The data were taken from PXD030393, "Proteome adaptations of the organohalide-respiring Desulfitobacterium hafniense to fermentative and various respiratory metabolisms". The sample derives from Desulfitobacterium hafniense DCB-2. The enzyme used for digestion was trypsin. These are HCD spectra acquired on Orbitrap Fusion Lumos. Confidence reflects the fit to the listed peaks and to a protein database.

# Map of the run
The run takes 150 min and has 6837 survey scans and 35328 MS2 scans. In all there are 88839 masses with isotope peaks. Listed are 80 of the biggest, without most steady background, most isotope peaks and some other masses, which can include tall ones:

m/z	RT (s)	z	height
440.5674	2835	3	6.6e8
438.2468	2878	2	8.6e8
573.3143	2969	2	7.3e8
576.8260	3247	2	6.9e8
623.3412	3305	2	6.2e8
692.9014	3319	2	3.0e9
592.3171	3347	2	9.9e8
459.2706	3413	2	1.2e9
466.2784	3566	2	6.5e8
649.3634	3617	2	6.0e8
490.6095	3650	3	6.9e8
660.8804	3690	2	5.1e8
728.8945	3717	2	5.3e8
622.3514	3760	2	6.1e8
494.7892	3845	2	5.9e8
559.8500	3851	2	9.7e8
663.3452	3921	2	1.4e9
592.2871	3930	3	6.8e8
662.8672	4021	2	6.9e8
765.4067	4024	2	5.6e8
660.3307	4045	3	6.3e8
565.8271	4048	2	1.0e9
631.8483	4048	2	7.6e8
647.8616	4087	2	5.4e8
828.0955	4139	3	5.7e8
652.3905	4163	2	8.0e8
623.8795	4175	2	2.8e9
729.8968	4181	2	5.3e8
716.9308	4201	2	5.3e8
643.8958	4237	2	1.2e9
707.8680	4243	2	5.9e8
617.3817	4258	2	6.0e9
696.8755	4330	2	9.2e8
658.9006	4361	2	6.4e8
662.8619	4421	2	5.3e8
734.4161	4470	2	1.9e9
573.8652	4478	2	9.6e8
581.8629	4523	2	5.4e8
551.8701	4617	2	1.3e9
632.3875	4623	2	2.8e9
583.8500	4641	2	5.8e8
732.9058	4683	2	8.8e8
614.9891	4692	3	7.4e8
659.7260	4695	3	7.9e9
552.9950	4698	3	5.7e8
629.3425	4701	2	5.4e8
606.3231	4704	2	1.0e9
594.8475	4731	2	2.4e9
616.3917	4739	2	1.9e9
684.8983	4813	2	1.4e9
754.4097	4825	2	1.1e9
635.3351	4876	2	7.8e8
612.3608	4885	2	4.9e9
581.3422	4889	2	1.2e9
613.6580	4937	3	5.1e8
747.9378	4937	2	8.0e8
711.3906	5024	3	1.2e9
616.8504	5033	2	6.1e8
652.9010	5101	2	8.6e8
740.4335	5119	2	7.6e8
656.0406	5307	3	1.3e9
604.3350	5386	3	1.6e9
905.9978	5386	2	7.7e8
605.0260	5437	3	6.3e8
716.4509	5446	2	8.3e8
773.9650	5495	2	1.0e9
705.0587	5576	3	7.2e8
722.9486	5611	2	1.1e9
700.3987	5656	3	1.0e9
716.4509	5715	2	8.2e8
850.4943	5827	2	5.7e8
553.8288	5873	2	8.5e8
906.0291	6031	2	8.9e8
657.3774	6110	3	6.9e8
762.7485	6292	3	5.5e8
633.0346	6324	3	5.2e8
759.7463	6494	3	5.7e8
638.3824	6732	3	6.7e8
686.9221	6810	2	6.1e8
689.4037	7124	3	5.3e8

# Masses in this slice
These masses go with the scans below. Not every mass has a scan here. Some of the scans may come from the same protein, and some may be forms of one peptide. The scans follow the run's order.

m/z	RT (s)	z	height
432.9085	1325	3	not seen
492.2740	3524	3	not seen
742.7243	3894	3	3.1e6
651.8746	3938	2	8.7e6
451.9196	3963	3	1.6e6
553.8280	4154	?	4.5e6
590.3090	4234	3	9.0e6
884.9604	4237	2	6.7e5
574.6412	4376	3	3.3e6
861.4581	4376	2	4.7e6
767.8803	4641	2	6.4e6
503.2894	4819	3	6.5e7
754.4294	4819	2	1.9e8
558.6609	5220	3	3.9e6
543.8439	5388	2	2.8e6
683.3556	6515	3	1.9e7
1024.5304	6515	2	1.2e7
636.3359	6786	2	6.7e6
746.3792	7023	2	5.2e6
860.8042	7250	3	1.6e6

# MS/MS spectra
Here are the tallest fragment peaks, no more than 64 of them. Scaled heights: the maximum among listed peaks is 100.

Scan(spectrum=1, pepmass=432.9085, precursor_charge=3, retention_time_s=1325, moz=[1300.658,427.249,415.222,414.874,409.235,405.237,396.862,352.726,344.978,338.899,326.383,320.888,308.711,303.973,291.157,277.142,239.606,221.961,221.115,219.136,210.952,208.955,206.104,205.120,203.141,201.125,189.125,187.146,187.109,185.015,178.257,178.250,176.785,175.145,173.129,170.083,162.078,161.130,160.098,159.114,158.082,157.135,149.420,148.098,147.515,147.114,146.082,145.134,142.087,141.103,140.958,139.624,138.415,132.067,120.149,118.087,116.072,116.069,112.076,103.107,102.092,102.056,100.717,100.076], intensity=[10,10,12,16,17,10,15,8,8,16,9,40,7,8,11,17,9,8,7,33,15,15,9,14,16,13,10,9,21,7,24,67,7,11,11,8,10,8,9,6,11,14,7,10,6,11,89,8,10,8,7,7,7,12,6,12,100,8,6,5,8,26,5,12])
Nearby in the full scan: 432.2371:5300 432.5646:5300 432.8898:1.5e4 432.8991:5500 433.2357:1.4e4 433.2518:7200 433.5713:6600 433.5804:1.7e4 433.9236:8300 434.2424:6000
Candidate sequences: unassigned

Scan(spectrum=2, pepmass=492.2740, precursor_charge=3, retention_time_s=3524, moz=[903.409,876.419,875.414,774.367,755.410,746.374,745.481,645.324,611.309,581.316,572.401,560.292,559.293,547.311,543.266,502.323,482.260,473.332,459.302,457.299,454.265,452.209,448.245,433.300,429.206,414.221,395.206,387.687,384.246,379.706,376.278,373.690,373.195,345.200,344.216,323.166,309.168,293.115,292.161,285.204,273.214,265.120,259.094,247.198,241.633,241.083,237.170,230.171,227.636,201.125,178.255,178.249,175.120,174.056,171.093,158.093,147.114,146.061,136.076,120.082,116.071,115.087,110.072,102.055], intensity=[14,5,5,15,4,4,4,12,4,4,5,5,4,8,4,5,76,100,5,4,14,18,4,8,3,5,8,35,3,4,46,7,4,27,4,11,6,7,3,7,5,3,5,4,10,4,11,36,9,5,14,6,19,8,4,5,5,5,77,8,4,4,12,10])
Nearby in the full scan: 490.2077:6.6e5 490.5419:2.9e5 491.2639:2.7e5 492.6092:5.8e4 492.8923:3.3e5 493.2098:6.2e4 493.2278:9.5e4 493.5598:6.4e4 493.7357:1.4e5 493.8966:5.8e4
Candidate sequences:
- [+229.1629]-DHYEEVPK[+229.1629] [99%]
From: Elongation factor G (fusA, B8G1W3)
Peak annotations:
376.28 y1
473.33 y2
237.17 y2²⁺
572.40 y3
345.20 b1
482.26 b2
241.63 b2²⁺
645.32 b3
323.17 b3²⁺
774.37 b4
387.69 b4²⁺
903.41 b5
452.21 b5²⁺
454.27 a2
746.37 a4
875.41 a5
241.08 int EE-H2O
259.09 int EE
265.12 int YE-CO
293.12 int YE
102.06 immonium E
110.07 immonium H
136.08 immonium Y
230.17 tag ion
876.42 a5+i

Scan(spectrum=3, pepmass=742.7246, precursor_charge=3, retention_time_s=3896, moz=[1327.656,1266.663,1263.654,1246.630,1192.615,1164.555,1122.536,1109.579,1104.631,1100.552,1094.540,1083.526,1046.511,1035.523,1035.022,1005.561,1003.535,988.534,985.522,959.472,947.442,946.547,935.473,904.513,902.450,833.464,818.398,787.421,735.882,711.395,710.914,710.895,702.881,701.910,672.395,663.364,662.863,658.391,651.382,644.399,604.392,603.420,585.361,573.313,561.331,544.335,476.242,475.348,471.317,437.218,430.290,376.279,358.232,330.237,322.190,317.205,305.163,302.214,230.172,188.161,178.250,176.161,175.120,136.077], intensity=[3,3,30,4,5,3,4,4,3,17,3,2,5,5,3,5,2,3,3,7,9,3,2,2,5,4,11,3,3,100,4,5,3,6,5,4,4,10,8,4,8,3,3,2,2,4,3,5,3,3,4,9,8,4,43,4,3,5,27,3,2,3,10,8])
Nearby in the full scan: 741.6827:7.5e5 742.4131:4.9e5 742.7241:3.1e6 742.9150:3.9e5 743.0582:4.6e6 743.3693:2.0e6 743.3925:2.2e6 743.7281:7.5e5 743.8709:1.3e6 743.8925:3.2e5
Candidate sequences:
- [+229.1629]-QLNSDDGYVTGEDAK[+229.1629]R [99%]
From: DUF2281 domain-containing protein (Dhaf_3698, B8FR27)
Peak annotations:
175.12 y1
603.42 y3
302.21 y3²⁺
904.51 y6
1005.56 y7
1104.63 y8
662.86 y10²⁺
358.23 b1
471.32 b2
585.36 b3
672.40 b4
787.42 b5
902.45 b6
959.47 b7
1122.54 b8
988.53 y7-NH3
330.24 a1
644.40 a4
1094.54 a8
136.08 immonium Y
230.17 tag ion
663.36 y10²⁺+i

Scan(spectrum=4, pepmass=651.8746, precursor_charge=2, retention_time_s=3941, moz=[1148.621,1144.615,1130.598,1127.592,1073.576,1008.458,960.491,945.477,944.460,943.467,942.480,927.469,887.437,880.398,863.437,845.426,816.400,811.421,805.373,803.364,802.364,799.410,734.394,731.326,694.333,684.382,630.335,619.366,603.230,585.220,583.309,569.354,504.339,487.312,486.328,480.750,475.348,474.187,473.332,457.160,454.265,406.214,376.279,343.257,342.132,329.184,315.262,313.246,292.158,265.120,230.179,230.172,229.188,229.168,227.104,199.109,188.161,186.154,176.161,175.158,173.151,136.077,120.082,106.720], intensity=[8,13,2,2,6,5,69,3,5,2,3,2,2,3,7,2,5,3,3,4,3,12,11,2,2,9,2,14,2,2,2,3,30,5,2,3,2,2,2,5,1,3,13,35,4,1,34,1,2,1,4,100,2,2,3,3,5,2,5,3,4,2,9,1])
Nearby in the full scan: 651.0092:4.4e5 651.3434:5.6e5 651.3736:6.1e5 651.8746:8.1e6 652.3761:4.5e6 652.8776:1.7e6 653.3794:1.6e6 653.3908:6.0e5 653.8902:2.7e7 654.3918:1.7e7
Candidate sequences:
- [+229.1629]-LPEDDQK[+229.1629] [99%]
From: DUF2281 domain-containing protein (Dhaf_3698, B8FR27)
Peak annotations:
376.28 y1
504.34 y2
619.37 y3
734.39 y4
863.44 y5
960.49 y6
480.75 y6²⁺
343.26 b1
569.35 b3
684.38 b4
799.41 b5
927.47 b6
486.33 y2-H2O
487.31 y2-NH3
845.43 y5-H2O
942.48 y6-H2O
943.47 y6-NH3
315.26 a1
199.11 int PE-CO
227.10 int PE
342.13 int PED
457.16 int PEDD
585.22 int PEDDQ
230.17 tag ion

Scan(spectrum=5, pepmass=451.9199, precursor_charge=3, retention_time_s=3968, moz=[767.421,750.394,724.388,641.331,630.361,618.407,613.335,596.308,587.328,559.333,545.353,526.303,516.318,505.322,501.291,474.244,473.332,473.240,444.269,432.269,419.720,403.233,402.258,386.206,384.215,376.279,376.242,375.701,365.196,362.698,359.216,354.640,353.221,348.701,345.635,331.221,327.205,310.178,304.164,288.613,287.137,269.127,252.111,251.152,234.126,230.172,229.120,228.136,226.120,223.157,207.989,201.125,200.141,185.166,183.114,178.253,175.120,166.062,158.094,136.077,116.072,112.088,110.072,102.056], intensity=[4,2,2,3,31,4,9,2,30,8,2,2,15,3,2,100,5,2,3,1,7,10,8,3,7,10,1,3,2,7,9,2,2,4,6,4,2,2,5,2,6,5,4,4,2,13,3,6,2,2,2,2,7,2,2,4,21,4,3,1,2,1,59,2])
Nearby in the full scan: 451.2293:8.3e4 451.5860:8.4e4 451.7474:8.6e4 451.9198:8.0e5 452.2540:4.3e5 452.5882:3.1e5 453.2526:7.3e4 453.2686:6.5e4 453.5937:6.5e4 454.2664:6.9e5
Candidate sequences:
- [+229.1629]-EDIHNLVER [99%]
From: DUF2281 domain-containing protein (Dhaf_3698, B8FR27)
Peak annotations:
175.12 y1
304.16 y2
403.23 y3
516.32 y4
630.36 y5
767.42 y6
384.22 y6²⁺
359.22 b1
474.24 b2
587.33 b3
724.39 b4
362.70 b4²⁺
419.72 b5²⁺
158.09 y1-NH3
287.14 y2-NH3
386.21 y3-NH3
613.34 y5-NH3
750.39 y6-NH3
375.70 y6-NH3²⁺
331.22 a1
559.33 a3
200.14 int NL-CO
201.13 int DI-CO
223.16 int IH-CO
228.14 int NL
229.12 int DI
251.15 int IH
252.11 int HN
327.21 int NLV
365.20 int IHN
102.06 immonium E
110.07 immonium H
112.09 immonium R-NH3
230.17 tag ion

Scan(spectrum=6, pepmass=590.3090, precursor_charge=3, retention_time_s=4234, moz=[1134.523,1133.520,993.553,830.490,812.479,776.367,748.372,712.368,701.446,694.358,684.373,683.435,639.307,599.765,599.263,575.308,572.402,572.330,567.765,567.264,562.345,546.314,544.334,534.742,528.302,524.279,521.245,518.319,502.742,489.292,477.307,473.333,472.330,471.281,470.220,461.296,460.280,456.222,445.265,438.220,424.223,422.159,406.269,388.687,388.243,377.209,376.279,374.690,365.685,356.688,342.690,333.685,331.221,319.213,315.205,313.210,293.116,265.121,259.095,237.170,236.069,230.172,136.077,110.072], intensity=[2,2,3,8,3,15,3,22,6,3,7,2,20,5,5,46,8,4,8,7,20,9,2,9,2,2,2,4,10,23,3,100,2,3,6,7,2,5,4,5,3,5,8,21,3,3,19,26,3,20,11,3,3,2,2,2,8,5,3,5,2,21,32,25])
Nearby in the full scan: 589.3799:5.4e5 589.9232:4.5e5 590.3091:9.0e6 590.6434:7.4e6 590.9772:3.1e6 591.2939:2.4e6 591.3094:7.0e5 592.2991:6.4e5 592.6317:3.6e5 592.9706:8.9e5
Against scan 2, this peptide measures about 294.11 Da heavier. Recurring here: that scan's y1, y2, y2²⁺ and y3. Moved by the same mass, divided by the ion's charge: scan 2's b1 to 639.31 (b3 here), b2 to 776.37 (b4 here), b2²⁺ to 388.69 (b4²⁺ here), b3²⁺ to 470.22 (b5²⁺ here), b4²⁺ to 534.74 (b6²⁺ here).
Candidate sequences:
- [+229.1629]-M[+15.9949]FDHYEEVPK[+229.1629] [99%]
From: Elongation factor G (fusA, B8G1W3)
Peak annotations:
376.28 y1
473.33 y2
237.17 y2²⁺
572.40 y3
701.45 y4
830.49 y5
993.55 y6
377.21 b1
524.28 b2
639.31 b3
776.37 b4
388.69 b4²⁺
470.22 b5²⁺
534.74 b6²⁺
599.26 b7²⁺
683.44 y4-H2O
812.48 y5-H2O
460.28 b2-CH4SO
575.31 b3-CH4SO
712.37 b4-CH4SO
1133.52 b7-CH4SO
748.37 a4
259.10 int EE
265.12 int YE-CO
293.12 int YE
422.16 int YEE
110.07 immonium H
136.08 immonium Y
230.17 tag ion
599.77 b7²⁺+i
1134.52 b7-CH4SO+i

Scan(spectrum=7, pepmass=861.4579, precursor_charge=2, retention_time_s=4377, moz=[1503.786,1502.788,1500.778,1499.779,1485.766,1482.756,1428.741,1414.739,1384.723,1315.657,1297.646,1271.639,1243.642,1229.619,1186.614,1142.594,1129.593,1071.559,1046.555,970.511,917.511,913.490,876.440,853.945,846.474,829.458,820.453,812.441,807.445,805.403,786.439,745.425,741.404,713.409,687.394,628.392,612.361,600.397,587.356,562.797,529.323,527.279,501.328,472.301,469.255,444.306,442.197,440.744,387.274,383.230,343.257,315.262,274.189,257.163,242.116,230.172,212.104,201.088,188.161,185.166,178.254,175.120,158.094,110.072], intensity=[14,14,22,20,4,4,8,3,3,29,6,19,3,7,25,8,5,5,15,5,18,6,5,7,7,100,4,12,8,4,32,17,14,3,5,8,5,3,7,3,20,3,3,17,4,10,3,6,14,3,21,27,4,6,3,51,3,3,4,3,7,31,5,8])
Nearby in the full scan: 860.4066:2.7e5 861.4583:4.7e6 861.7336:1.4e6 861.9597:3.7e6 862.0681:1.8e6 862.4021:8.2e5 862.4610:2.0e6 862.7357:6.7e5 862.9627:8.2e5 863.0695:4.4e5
Candidate sequences:
- [+229.1629]-IEGM[+15.9949]EATGTAQ[+0.9840]IVR [98%]
From: Elongation factor G (fusA, B8G1W3)
Peak annotations:
175.12 y1
274.19 y2
387.27 y3
587.36 y5
745.43 y7
846.47 y8
917.51 y9
1046.56 y10
343.26 b1
472.30 b2
529.32 b3
805.40 b5
876.44 b6
158.09 y1-NH3
257.16 y2-NH3
1129.59 y11-CH4SO
1186.61 y12-CH4SO
1315.66 y13-CH4SO
612.36 b4-CH4SO
741.40 b5-CH4SO
812.44 b6-CH4SO
913.49 b7-CH4SO
970.51 b8-CH4SO
1071.56 b9-CH4SO
1142.59 b10-CH4SO
1271.64 b11-CH4SO
1384.72 b12-CH4SO
315.26 a1
444.31 a2
501.33 a3
829.46 p-CH4SO²⁺
201.09 int EA
230.17 tag ion

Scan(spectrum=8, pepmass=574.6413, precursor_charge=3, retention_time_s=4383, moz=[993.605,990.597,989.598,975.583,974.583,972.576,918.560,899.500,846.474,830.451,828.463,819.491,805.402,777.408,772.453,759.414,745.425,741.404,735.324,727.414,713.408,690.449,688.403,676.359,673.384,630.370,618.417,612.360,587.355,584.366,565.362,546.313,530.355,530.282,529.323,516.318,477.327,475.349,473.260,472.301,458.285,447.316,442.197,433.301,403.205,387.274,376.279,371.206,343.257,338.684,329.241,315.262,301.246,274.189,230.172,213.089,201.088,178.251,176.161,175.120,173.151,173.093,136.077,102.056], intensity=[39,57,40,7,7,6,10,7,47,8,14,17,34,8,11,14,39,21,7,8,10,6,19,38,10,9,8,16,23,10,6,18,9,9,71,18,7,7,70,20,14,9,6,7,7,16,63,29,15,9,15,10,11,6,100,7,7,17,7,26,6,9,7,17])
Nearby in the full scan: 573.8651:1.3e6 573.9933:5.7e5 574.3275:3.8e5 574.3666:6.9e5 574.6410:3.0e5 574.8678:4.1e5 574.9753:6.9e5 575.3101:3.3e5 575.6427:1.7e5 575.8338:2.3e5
The same neutral mass as scan 7, at another charge and at about the same time. Recurring here: that scan's b3, b5, y1, y2, y3, y5, y7 and y8.
Candidate sequences:
- [+229.1629]-IEGM[+15.9949]EATGTAQ[+0.9840]IVR [99%]
From: Elongation factor G (fusA, B8G1W3)
Peak annotations:
175.12 y1
274.19 y2
387.27 y3
516.32 y4
587.36 y5
688.40 y6
745.43 y7
846.47 y8
343.26 b1
472.30 b2
529.32 b3
676.36 b4
805.40 b5
727.41 y7-H2O
828.46 y8-H2O
899.50 y9-H2O
612.36 b4-CH4SO
741.40 b5-CH4SO
315.26 a1
777.41 a5
102.06 immonium E
230.17 tag ion

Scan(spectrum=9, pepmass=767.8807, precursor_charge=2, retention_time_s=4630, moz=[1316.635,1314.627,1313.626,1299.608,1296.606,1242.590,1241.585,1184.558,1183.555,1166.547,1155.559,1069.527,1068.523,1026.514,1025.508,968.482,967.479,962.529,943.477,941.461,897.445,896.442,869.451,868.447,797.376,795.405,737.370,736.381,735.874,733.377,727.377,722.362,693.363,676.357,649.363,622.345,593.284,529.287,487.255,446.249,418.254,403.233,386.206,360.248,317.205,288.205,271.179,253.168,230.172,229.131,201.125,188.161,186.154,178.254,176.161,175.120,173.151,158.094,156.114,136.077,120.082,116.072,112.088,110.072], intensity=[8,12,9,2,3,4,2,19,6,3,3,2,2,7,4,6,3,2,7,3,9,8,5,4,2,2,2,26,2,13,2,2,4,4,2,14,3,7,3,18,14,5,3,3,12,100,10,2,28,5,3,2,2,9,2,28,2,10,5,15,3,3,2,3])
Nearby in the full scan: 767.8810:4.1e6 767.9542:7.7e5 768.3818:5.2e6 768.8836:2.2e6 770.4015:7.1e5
Candidate sequences:
- [+229.1629]-SEM[+15.9949]FGYATDLR [99%]
From: Elongation factor G (fusA, B8G1W3)
Peak annotations:
175.12 y1
288.21 y2
403.23 y3
795.41 y7
317.21 b1
446.25 b2
593.28 b3
797.38 b5
158.09 y1-NH3
271.18 y2-NH3
386.21 y3-NH3
487.26 y4-NH3
1025.51 y9-CH4SO
529.29 b3-CH4SO
676.36 b4-CH4SO
733.38 b5-CH4SO
896.44 b6-CH4SO
967.48 b7-CH4SO
1068.52 b8-CH4SO
1183.56 b9-CH4SO
418.25 a2
112.09 immonium R-NH3
120.08 immonium F
136.08 immonium Y
230.17 tag ion
1069.53 b8-CH4SO+i

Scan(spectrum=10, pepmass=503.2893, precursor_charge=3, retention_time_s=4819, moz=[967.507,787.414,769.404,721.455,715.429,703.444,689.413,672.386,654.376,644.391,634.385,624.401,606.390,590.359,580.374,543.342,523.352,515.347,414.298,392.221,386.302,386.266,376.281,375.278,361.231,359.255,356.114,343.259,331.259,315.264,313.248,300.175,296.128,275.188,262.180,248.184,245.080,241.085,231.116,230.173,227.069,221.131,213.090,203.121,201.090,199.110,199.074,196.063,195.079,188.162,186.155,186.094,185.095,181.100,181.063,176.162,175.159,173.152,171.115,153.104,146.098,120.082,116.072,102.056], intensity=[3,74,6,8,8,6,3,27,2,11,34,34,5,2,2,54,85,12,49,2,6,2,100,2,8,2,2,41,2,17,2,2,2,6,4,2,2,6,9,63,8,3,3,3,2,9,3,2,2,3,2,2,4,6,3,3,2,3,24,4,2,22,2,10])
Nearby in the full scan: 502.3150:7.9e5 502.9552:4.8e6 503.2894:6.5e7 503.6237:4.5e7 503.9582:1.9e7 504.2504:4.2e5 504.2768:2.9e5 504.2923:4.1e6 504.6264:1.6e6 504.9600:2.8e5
Candidate sequences:
- [+229.1629]-LAEEDPTFK[+229.1629] [99%]
From: Elongation factor G (fusA, B8G1W3)
Peak annotations:
376.28 y1
523.35 y2
262.18 y2²⁺
624.40 y3
721.46 y4
361.23 y4²⁺
343.26 b1
414.30 b2
543.34 b3
672.39 b4
787.41 b5
359.26 y1-NH3
606.39 y3-H2O
703.44 y4-H2O
654.38 b4-H2O
769.40 b5-H2O
967.51 b7-H2O
315.26 a1
386.30 a2
515.35 a3
644.39 a4
171.12 int PT-CO
181.10 int PT-H2O
185.10 int DP-CO
199.11 int PT
201.09 int AE
213.09 int DP
227.07 int ED-H2O
245.08 int ED
102.06 immonium E
120.08 immonium F
230.17 tag ion

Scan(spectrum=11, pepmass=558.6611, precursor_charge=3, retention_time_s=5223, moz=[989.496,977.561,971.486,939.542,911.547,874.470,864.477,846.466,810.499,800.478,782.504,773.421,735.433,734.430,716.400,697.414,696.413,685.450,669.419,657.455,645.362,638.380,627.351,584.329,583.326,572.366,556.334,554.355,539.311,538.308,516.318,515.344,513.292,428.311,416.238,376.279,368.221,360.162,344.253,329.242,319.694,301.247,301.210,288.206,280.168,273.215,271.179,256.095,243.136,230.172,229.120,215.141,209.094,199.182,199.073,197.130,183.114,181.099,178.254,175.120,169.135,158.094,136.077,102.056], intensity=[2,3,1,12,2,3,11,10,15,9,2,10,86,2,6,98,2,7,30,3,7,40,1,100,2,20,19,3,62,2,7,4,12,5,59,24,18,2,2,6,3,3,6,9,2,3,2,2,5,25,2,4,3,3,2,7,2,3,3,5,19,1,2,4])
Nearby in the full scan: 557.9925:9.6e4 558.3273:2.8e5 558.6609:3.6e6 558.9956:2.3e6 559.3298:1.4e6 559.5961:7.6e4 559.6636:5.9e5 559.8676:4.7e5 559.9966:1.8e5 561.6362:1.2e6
Candidate sequences:
- [+229.1629]-ADPAIIEPVM[+31.9898]K[+229.1629] [90%]
From: Elongation factor G (fusA, B8G1W3)
Peak annotations:
376.28 y1
539.31 y2
638.38 y3
319.69 y3²⁺
735.43 y4
368.22 y4²⁺
864.48 y5
977.56 y6
301.21 b1
416.24 b2
513.29 b3
584.33 b4
697.41 b5
810.50 b6
939.54 b7
846.47 y5-H2O
273.22 a1
556.33 a4
669.42 a5
782.50 a6
911.55 a7
169.14 int PV-CO
197.13 int PV
215.14 int IE-CO
243.14 int IE
360.16 int PVM[+31.9898]
102.06 immonium E
230.17 tag ion

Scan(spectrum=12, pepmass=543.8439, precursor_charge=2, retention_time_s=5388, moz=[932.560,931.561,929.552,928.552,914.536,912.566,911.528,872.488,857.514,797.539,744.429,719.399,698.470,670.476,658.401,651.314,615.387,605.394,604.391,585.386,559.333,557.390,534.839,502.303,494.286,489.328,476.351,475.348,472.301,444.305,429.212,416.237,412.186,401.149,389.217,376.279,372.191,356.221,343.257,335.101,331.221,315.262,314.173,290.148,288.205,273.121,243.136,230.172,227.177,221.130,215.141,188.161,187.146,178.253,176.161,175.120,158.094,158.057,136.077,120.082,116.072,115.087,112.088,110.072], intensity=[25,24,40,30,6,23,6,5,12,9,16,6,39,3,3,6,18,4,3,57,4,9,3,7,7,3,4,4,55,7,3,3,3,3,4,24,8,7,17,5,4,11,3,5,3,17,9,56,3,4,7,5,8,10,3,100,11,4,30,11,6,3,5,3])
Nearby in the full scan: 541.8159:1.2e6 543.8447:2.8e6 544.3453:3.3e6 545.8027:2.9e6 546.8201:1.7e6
Candidate sequences:
- [+229.1629]-LEIIVDR [99%]
From: Elongation factor G (fusA, B8G1W3)
Peak annotations:
175.12 y1
290.15 y2
389.22 y3
502.30 y4
615.39 y5
744.43 y6
343.26 b1
472.30 b2
585.39 b3
698.47 b4
797.54 b5
912.57 b6
158.09 y1-NH3
273.12 y2-NH3
372.19 y3-NH3
315.26 a1
444.31 a2
557.39 a3
670.48 a4
534.84 p-H2O²⁺
215.14 int EI-CO
227.18 int II
243.14 int EI
356.22 int EII
112.09 immonium R-NH3
230.17 tag ion

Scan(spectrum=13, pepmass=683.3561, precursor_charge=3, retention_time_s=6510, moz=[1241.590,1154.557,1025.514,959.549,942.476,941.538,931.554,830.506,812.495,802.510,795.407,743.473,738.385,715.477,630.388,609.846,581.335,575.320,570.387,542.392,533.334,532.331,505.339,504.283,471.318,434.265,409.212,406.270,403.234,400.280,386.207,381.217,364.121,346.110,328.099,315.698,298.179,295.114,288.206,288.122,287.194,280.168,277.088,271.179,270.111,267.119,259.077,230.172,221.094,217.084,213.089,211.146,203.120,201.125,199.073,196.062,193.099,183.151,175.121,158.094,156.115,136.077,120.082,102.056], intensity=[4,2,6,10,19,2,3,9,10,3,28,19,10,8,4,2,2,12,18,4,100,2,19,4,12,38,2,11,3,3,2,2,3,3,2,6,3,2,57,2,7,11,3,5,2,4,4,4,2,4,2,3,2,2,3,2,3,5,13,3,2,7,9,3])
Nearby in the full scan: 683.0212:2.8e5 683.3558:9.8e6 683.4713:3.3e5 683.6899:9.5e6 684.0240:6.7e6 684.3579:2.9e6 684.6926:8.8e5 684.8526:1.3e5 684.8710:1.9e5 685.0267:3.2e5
Relative to scan 9, this peptide measures about 513.30 Da heavier. Recurring here: scan 9's y1, y2, y3 and y7. Moved by the same mass: scan 9's b1 to 830.51 (b6 here), b2 to 959.55 (b7 here).
Candidate sequences:
- [+229.1629]-GFVPLSEM[+15.9949]FGYATDLR [99%]
From: Elongation factor G (fusA, B8G1W3)
Peak annotations:
175.12 y1
288.21 y2
403.23 y3
504.28 y4
575.32 y5
738.39 y6
795.41 y7
942.48 y8
287.19 b1
434.27 b2
533.33 b3
630.39 b4
743.47 b5
830.51 b6
959.55 b7
158.09 y1-NH3
271.18 y2-NH3
386.21 y3-NH3
1025.51 y9-CH4SO
1154.56 y10-CH4SO
1241.59 y11-CH4SO
812.50 b6-H2O
941.54 b7-H2O
406.27 a2
505.34 a3
715.48 a5
802.51 a6
931.55 a7
183.15 int PL-CO
193.10 int GY-CO
199.07 int SE-H2O
201.13 int LS
211.15 int PL
217.08 int SE
221.09 int GY
259.08 int EM[+15.9949]-H2O
267.12 int M[+15.9949]F-CO
270.11 int ATD-H2O
277.09 int EM[+15.9949]
280.17 int PLS-H2O
288.12 int ATD
295.11 int M[+15.9949]F
298.18 int PLS
346.11 int SEM[+15.9949]-H2O
364.12 int SEM[+15.9949]
102.06 immonium E
120.08 immonium F
136.08 immonium Y
230.17 tag ion

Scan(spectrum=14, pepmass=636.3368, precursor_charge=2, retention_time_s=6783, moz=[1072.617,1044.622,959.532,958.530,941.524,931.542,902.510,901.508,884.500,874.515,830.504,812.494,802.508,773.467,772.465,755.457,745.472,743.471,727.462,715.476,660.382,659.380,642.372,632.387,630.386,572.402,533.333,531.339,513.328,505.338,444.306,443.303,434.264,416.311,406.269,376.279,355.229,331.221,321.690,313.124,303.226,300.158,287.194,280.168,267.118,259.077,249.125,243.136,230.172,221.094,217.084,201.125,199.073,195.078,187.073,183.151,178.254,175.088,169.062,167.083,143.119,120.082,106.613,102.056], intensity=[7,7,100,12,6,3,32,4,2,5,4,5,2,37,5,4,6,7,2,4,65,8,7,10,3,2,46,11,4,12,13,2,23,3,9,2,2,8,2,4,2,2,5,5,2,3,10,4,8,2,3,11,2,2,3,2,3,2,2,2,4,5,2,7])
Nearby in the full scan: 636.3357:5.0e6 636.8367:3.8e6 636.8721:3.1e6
Relative to scan 13, the neutral mass is about 776.39 Da lighter. Recurring here: that scan's b1, b2, b3, b4, b5 and b6.
Candidate sequences:
- [+229.1629]-GFVPLSEM[+15.9949]F [99%]
From: Elongation factor G (fusA, B8G1W3)
Peak annotations:
313.12 y2
287.19 b1
434.26 b2
533.33 b3
630.39 b4
743.47 b5
830.50 b6
249.13 y2-CH4SO
812.49 b6-H2O
406.27 a2
505.34 a3
715.48 a5
802.51 a6
102.06 immonium E
120.08 immonium F
230.17 tag ion

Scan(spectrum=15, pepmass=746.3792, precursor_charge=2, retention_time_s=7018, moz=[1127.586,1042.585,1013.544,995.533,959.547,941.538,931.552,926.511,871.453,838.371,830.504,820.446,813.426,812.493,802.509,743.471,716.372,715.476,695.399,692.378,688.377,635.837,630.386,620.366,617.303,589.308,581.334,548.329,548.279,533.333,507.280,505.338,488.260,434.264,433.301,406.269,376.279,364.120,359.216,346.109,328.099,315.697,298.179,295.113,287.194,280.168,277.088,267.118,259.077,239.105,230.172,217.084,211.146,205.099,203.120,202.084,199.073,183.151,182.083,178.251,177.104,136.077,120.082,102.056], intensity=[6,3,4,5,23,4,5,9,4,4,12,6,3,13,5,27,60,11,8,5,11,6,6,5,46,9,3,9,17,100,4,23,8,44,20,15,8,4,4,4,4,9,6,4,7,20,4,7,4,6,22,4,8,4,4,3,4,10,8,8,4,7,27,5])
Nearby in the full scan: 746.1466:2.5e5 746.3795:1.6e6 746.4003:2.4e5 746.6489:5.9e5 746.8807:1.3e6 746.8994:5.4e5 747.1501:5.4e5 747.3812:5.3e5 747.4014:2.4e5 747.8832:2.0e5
Relative to scan 14, this peptide measures about 220.08 Da heavier. The peaks in common include that scan's b1, b2, b3, b4, b5 and b6.
Candidate sequences:
- [+229.1629]-GFVPLSEM[+15.9949]FGY [99%]
From: Elongation factor G (fusA, B8G1W3)
Peak annotations:
182.08 y1
239.11 y2
287.19 b1
434.26 b2
533.33 b3
630.39 b4
743.47 b5
830.50 b6
959.55 b7
812.49 b6-H2O
941.54 b7-H2O
1042.59 b8-CH4SO
406.27 a2
505.34 a3
715.48 a5
802.51 a6
931.55 a7
177.10 int FG-CO
183.15 int PL-CO
199.07 int SE-H2O
205.10 int FG
211.15 int PL
217.08 int SE
259.08 int EM[+15.9949]-H2O
267.12 int M[+15.9949]F-CO
277.09 int EM[+15.9949]
280.17 int PLS-H2O
295.11 int M[+15.9949]F
298.18 int PLS
346.11 int SEM[+15.9949]-H2O
364.12 int SEM[+15.9949]
102.06 immonium E
120.08 immonium F
136.08 immonium Y
230.17 tag ion

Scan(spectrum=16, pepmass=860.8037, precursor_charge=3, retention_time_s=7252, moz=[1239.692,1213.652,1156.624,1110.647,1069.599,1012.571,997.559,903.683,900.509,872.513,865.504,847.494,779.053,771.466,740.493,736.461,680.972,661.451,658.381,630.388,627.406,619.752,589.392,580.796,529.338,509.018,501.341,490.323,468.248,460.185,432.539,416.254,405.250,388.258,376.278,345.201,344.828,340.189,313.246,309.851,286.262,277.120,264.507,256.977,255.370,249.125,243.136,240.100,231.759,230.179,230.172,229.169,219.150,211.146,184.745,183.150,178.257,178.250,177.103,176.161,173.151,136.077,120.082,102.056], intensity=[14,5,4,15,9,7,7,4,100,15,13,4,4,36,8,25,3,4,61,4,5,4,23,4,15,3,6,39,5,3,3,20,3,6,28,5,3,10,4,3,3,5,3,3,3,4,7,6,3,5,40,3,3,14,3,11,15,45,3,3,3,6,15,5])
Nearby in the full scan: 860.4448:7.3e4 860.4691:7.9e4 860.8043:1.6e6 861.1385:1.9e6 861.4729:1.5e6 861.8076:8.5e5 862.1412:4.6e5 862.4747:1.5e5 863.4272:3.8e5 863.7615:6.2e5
Candidate sequences:
- [+229.1629]-WIEIEPLEQGSGFEFVNK[+229.1629] [99%]
From: Elongation factor G (fusA, B8G1W3)
Peak annotations:
376.28 y1
490.32 y2
589.39 y3
736.46 y4
865.50 y5
1012.57 y6
1069.60 y7
1156.62 y8
1213.65 y9
416.25 b1
529.34 b2
658.38 b3
771.47 b4
900.51 b5
997.56 b6
1110.65 b7
1239.69 b8
847.49 y5-H2O
388.26 a1
501.34 a2
630.39 a3
872.51 a5
183.15 int PL-CO
211.15 int PL
243.14 int IE
249.13 int FE-CO
277.12 int FE
340.19 int IEP
468.25 int PLEQ
102.06 immonium E
120.08 immonium F
230.17 tag ion

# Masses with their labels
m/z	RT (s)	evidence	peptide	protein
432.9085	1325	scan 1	unknown	-
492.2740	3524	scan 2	[+229.1629]-DHYEEVPK[+229.1629]	fusA
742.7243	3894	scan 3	[+229.1629]-QLNSDDGYVTGEDAK[+229.1629]R	DUF2281 domain-containing protein (B8FR27)
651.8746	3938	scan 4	[+229.1629]-LPEDDQK[+229.1629]	DUF2281 domain-containing protein (B8FR27)
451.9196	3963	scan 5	[+229.1629]-EDIHNLVER	DUF2281 domain-containing protein (B8FR27)
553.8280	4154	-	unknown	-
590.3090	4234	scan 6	[+229.1629]-M[+15.9949]FDHYEEVPK[+229.1629]	fusA
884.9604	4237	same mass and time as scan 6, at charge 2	[+229.1629]-M[+15.9949]FDHYEEVPK[+229.1629]	fusA
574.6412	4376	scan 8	[+229.1629]-IEGM[+15.9949]EATGTAQ[+0.9840]IVR	fusA
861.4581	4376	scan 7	[+229.1629]-IEGM[+15.9949]EATGTAQ[+0.9840]IVR	fusA
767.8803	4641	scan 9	[+229.1629]-SEM[+15.9949]FGYATDLR	fusA
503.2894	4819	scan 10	[+229.1629]-LAEEDPTFK[+229.1629]	fusA
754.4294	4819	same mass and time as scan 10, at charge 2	[+229.1629]-LAEEDPTFK[+229.1629]	fusA
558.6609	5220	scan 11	[+229.1629]-ADPAIIEPVM[+31.9898]K[+229.1629]	fusA
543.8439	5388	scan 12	[+229.1629]-LEIIVDR	fusA
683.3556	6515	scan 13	[+229.1629]-GFVPLSEM[+15.9949]FGYATDLR	fusA
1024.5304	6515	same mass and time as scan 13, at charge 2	[+229.1629]-GFVPLSEM[+15.9949]FGYATDLR	fusA
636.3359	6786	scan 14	[+229.1629]-GFVPLSEM[+15.9949]F	fusA
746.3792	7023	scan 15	[+229.1629]-GFVPLSEM[+15.9949]FGY	fusA
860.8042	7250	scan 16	[+229.1629]-WIEIEPLEQGSGFEFVNK[+229.1629]	fusA

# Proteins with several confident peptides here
- Scans 2, 6, 7, 8, 9, 10, 11, 12, 13, 14, 15 and 16: 11 peptides of Elongation factor G (fusA, B8G1W3). These scans cover residues 429-437, 457-463, 509-526, 595-605, 629-658 and 670-679 of its 692 residues.
- Scans 3, 4 and 5: 3 peptides of DUF2281 domain-containing protein (Dhaf_3698, B8FR27). These scans cover residues 6-21 and 61-76 of its 85 residues.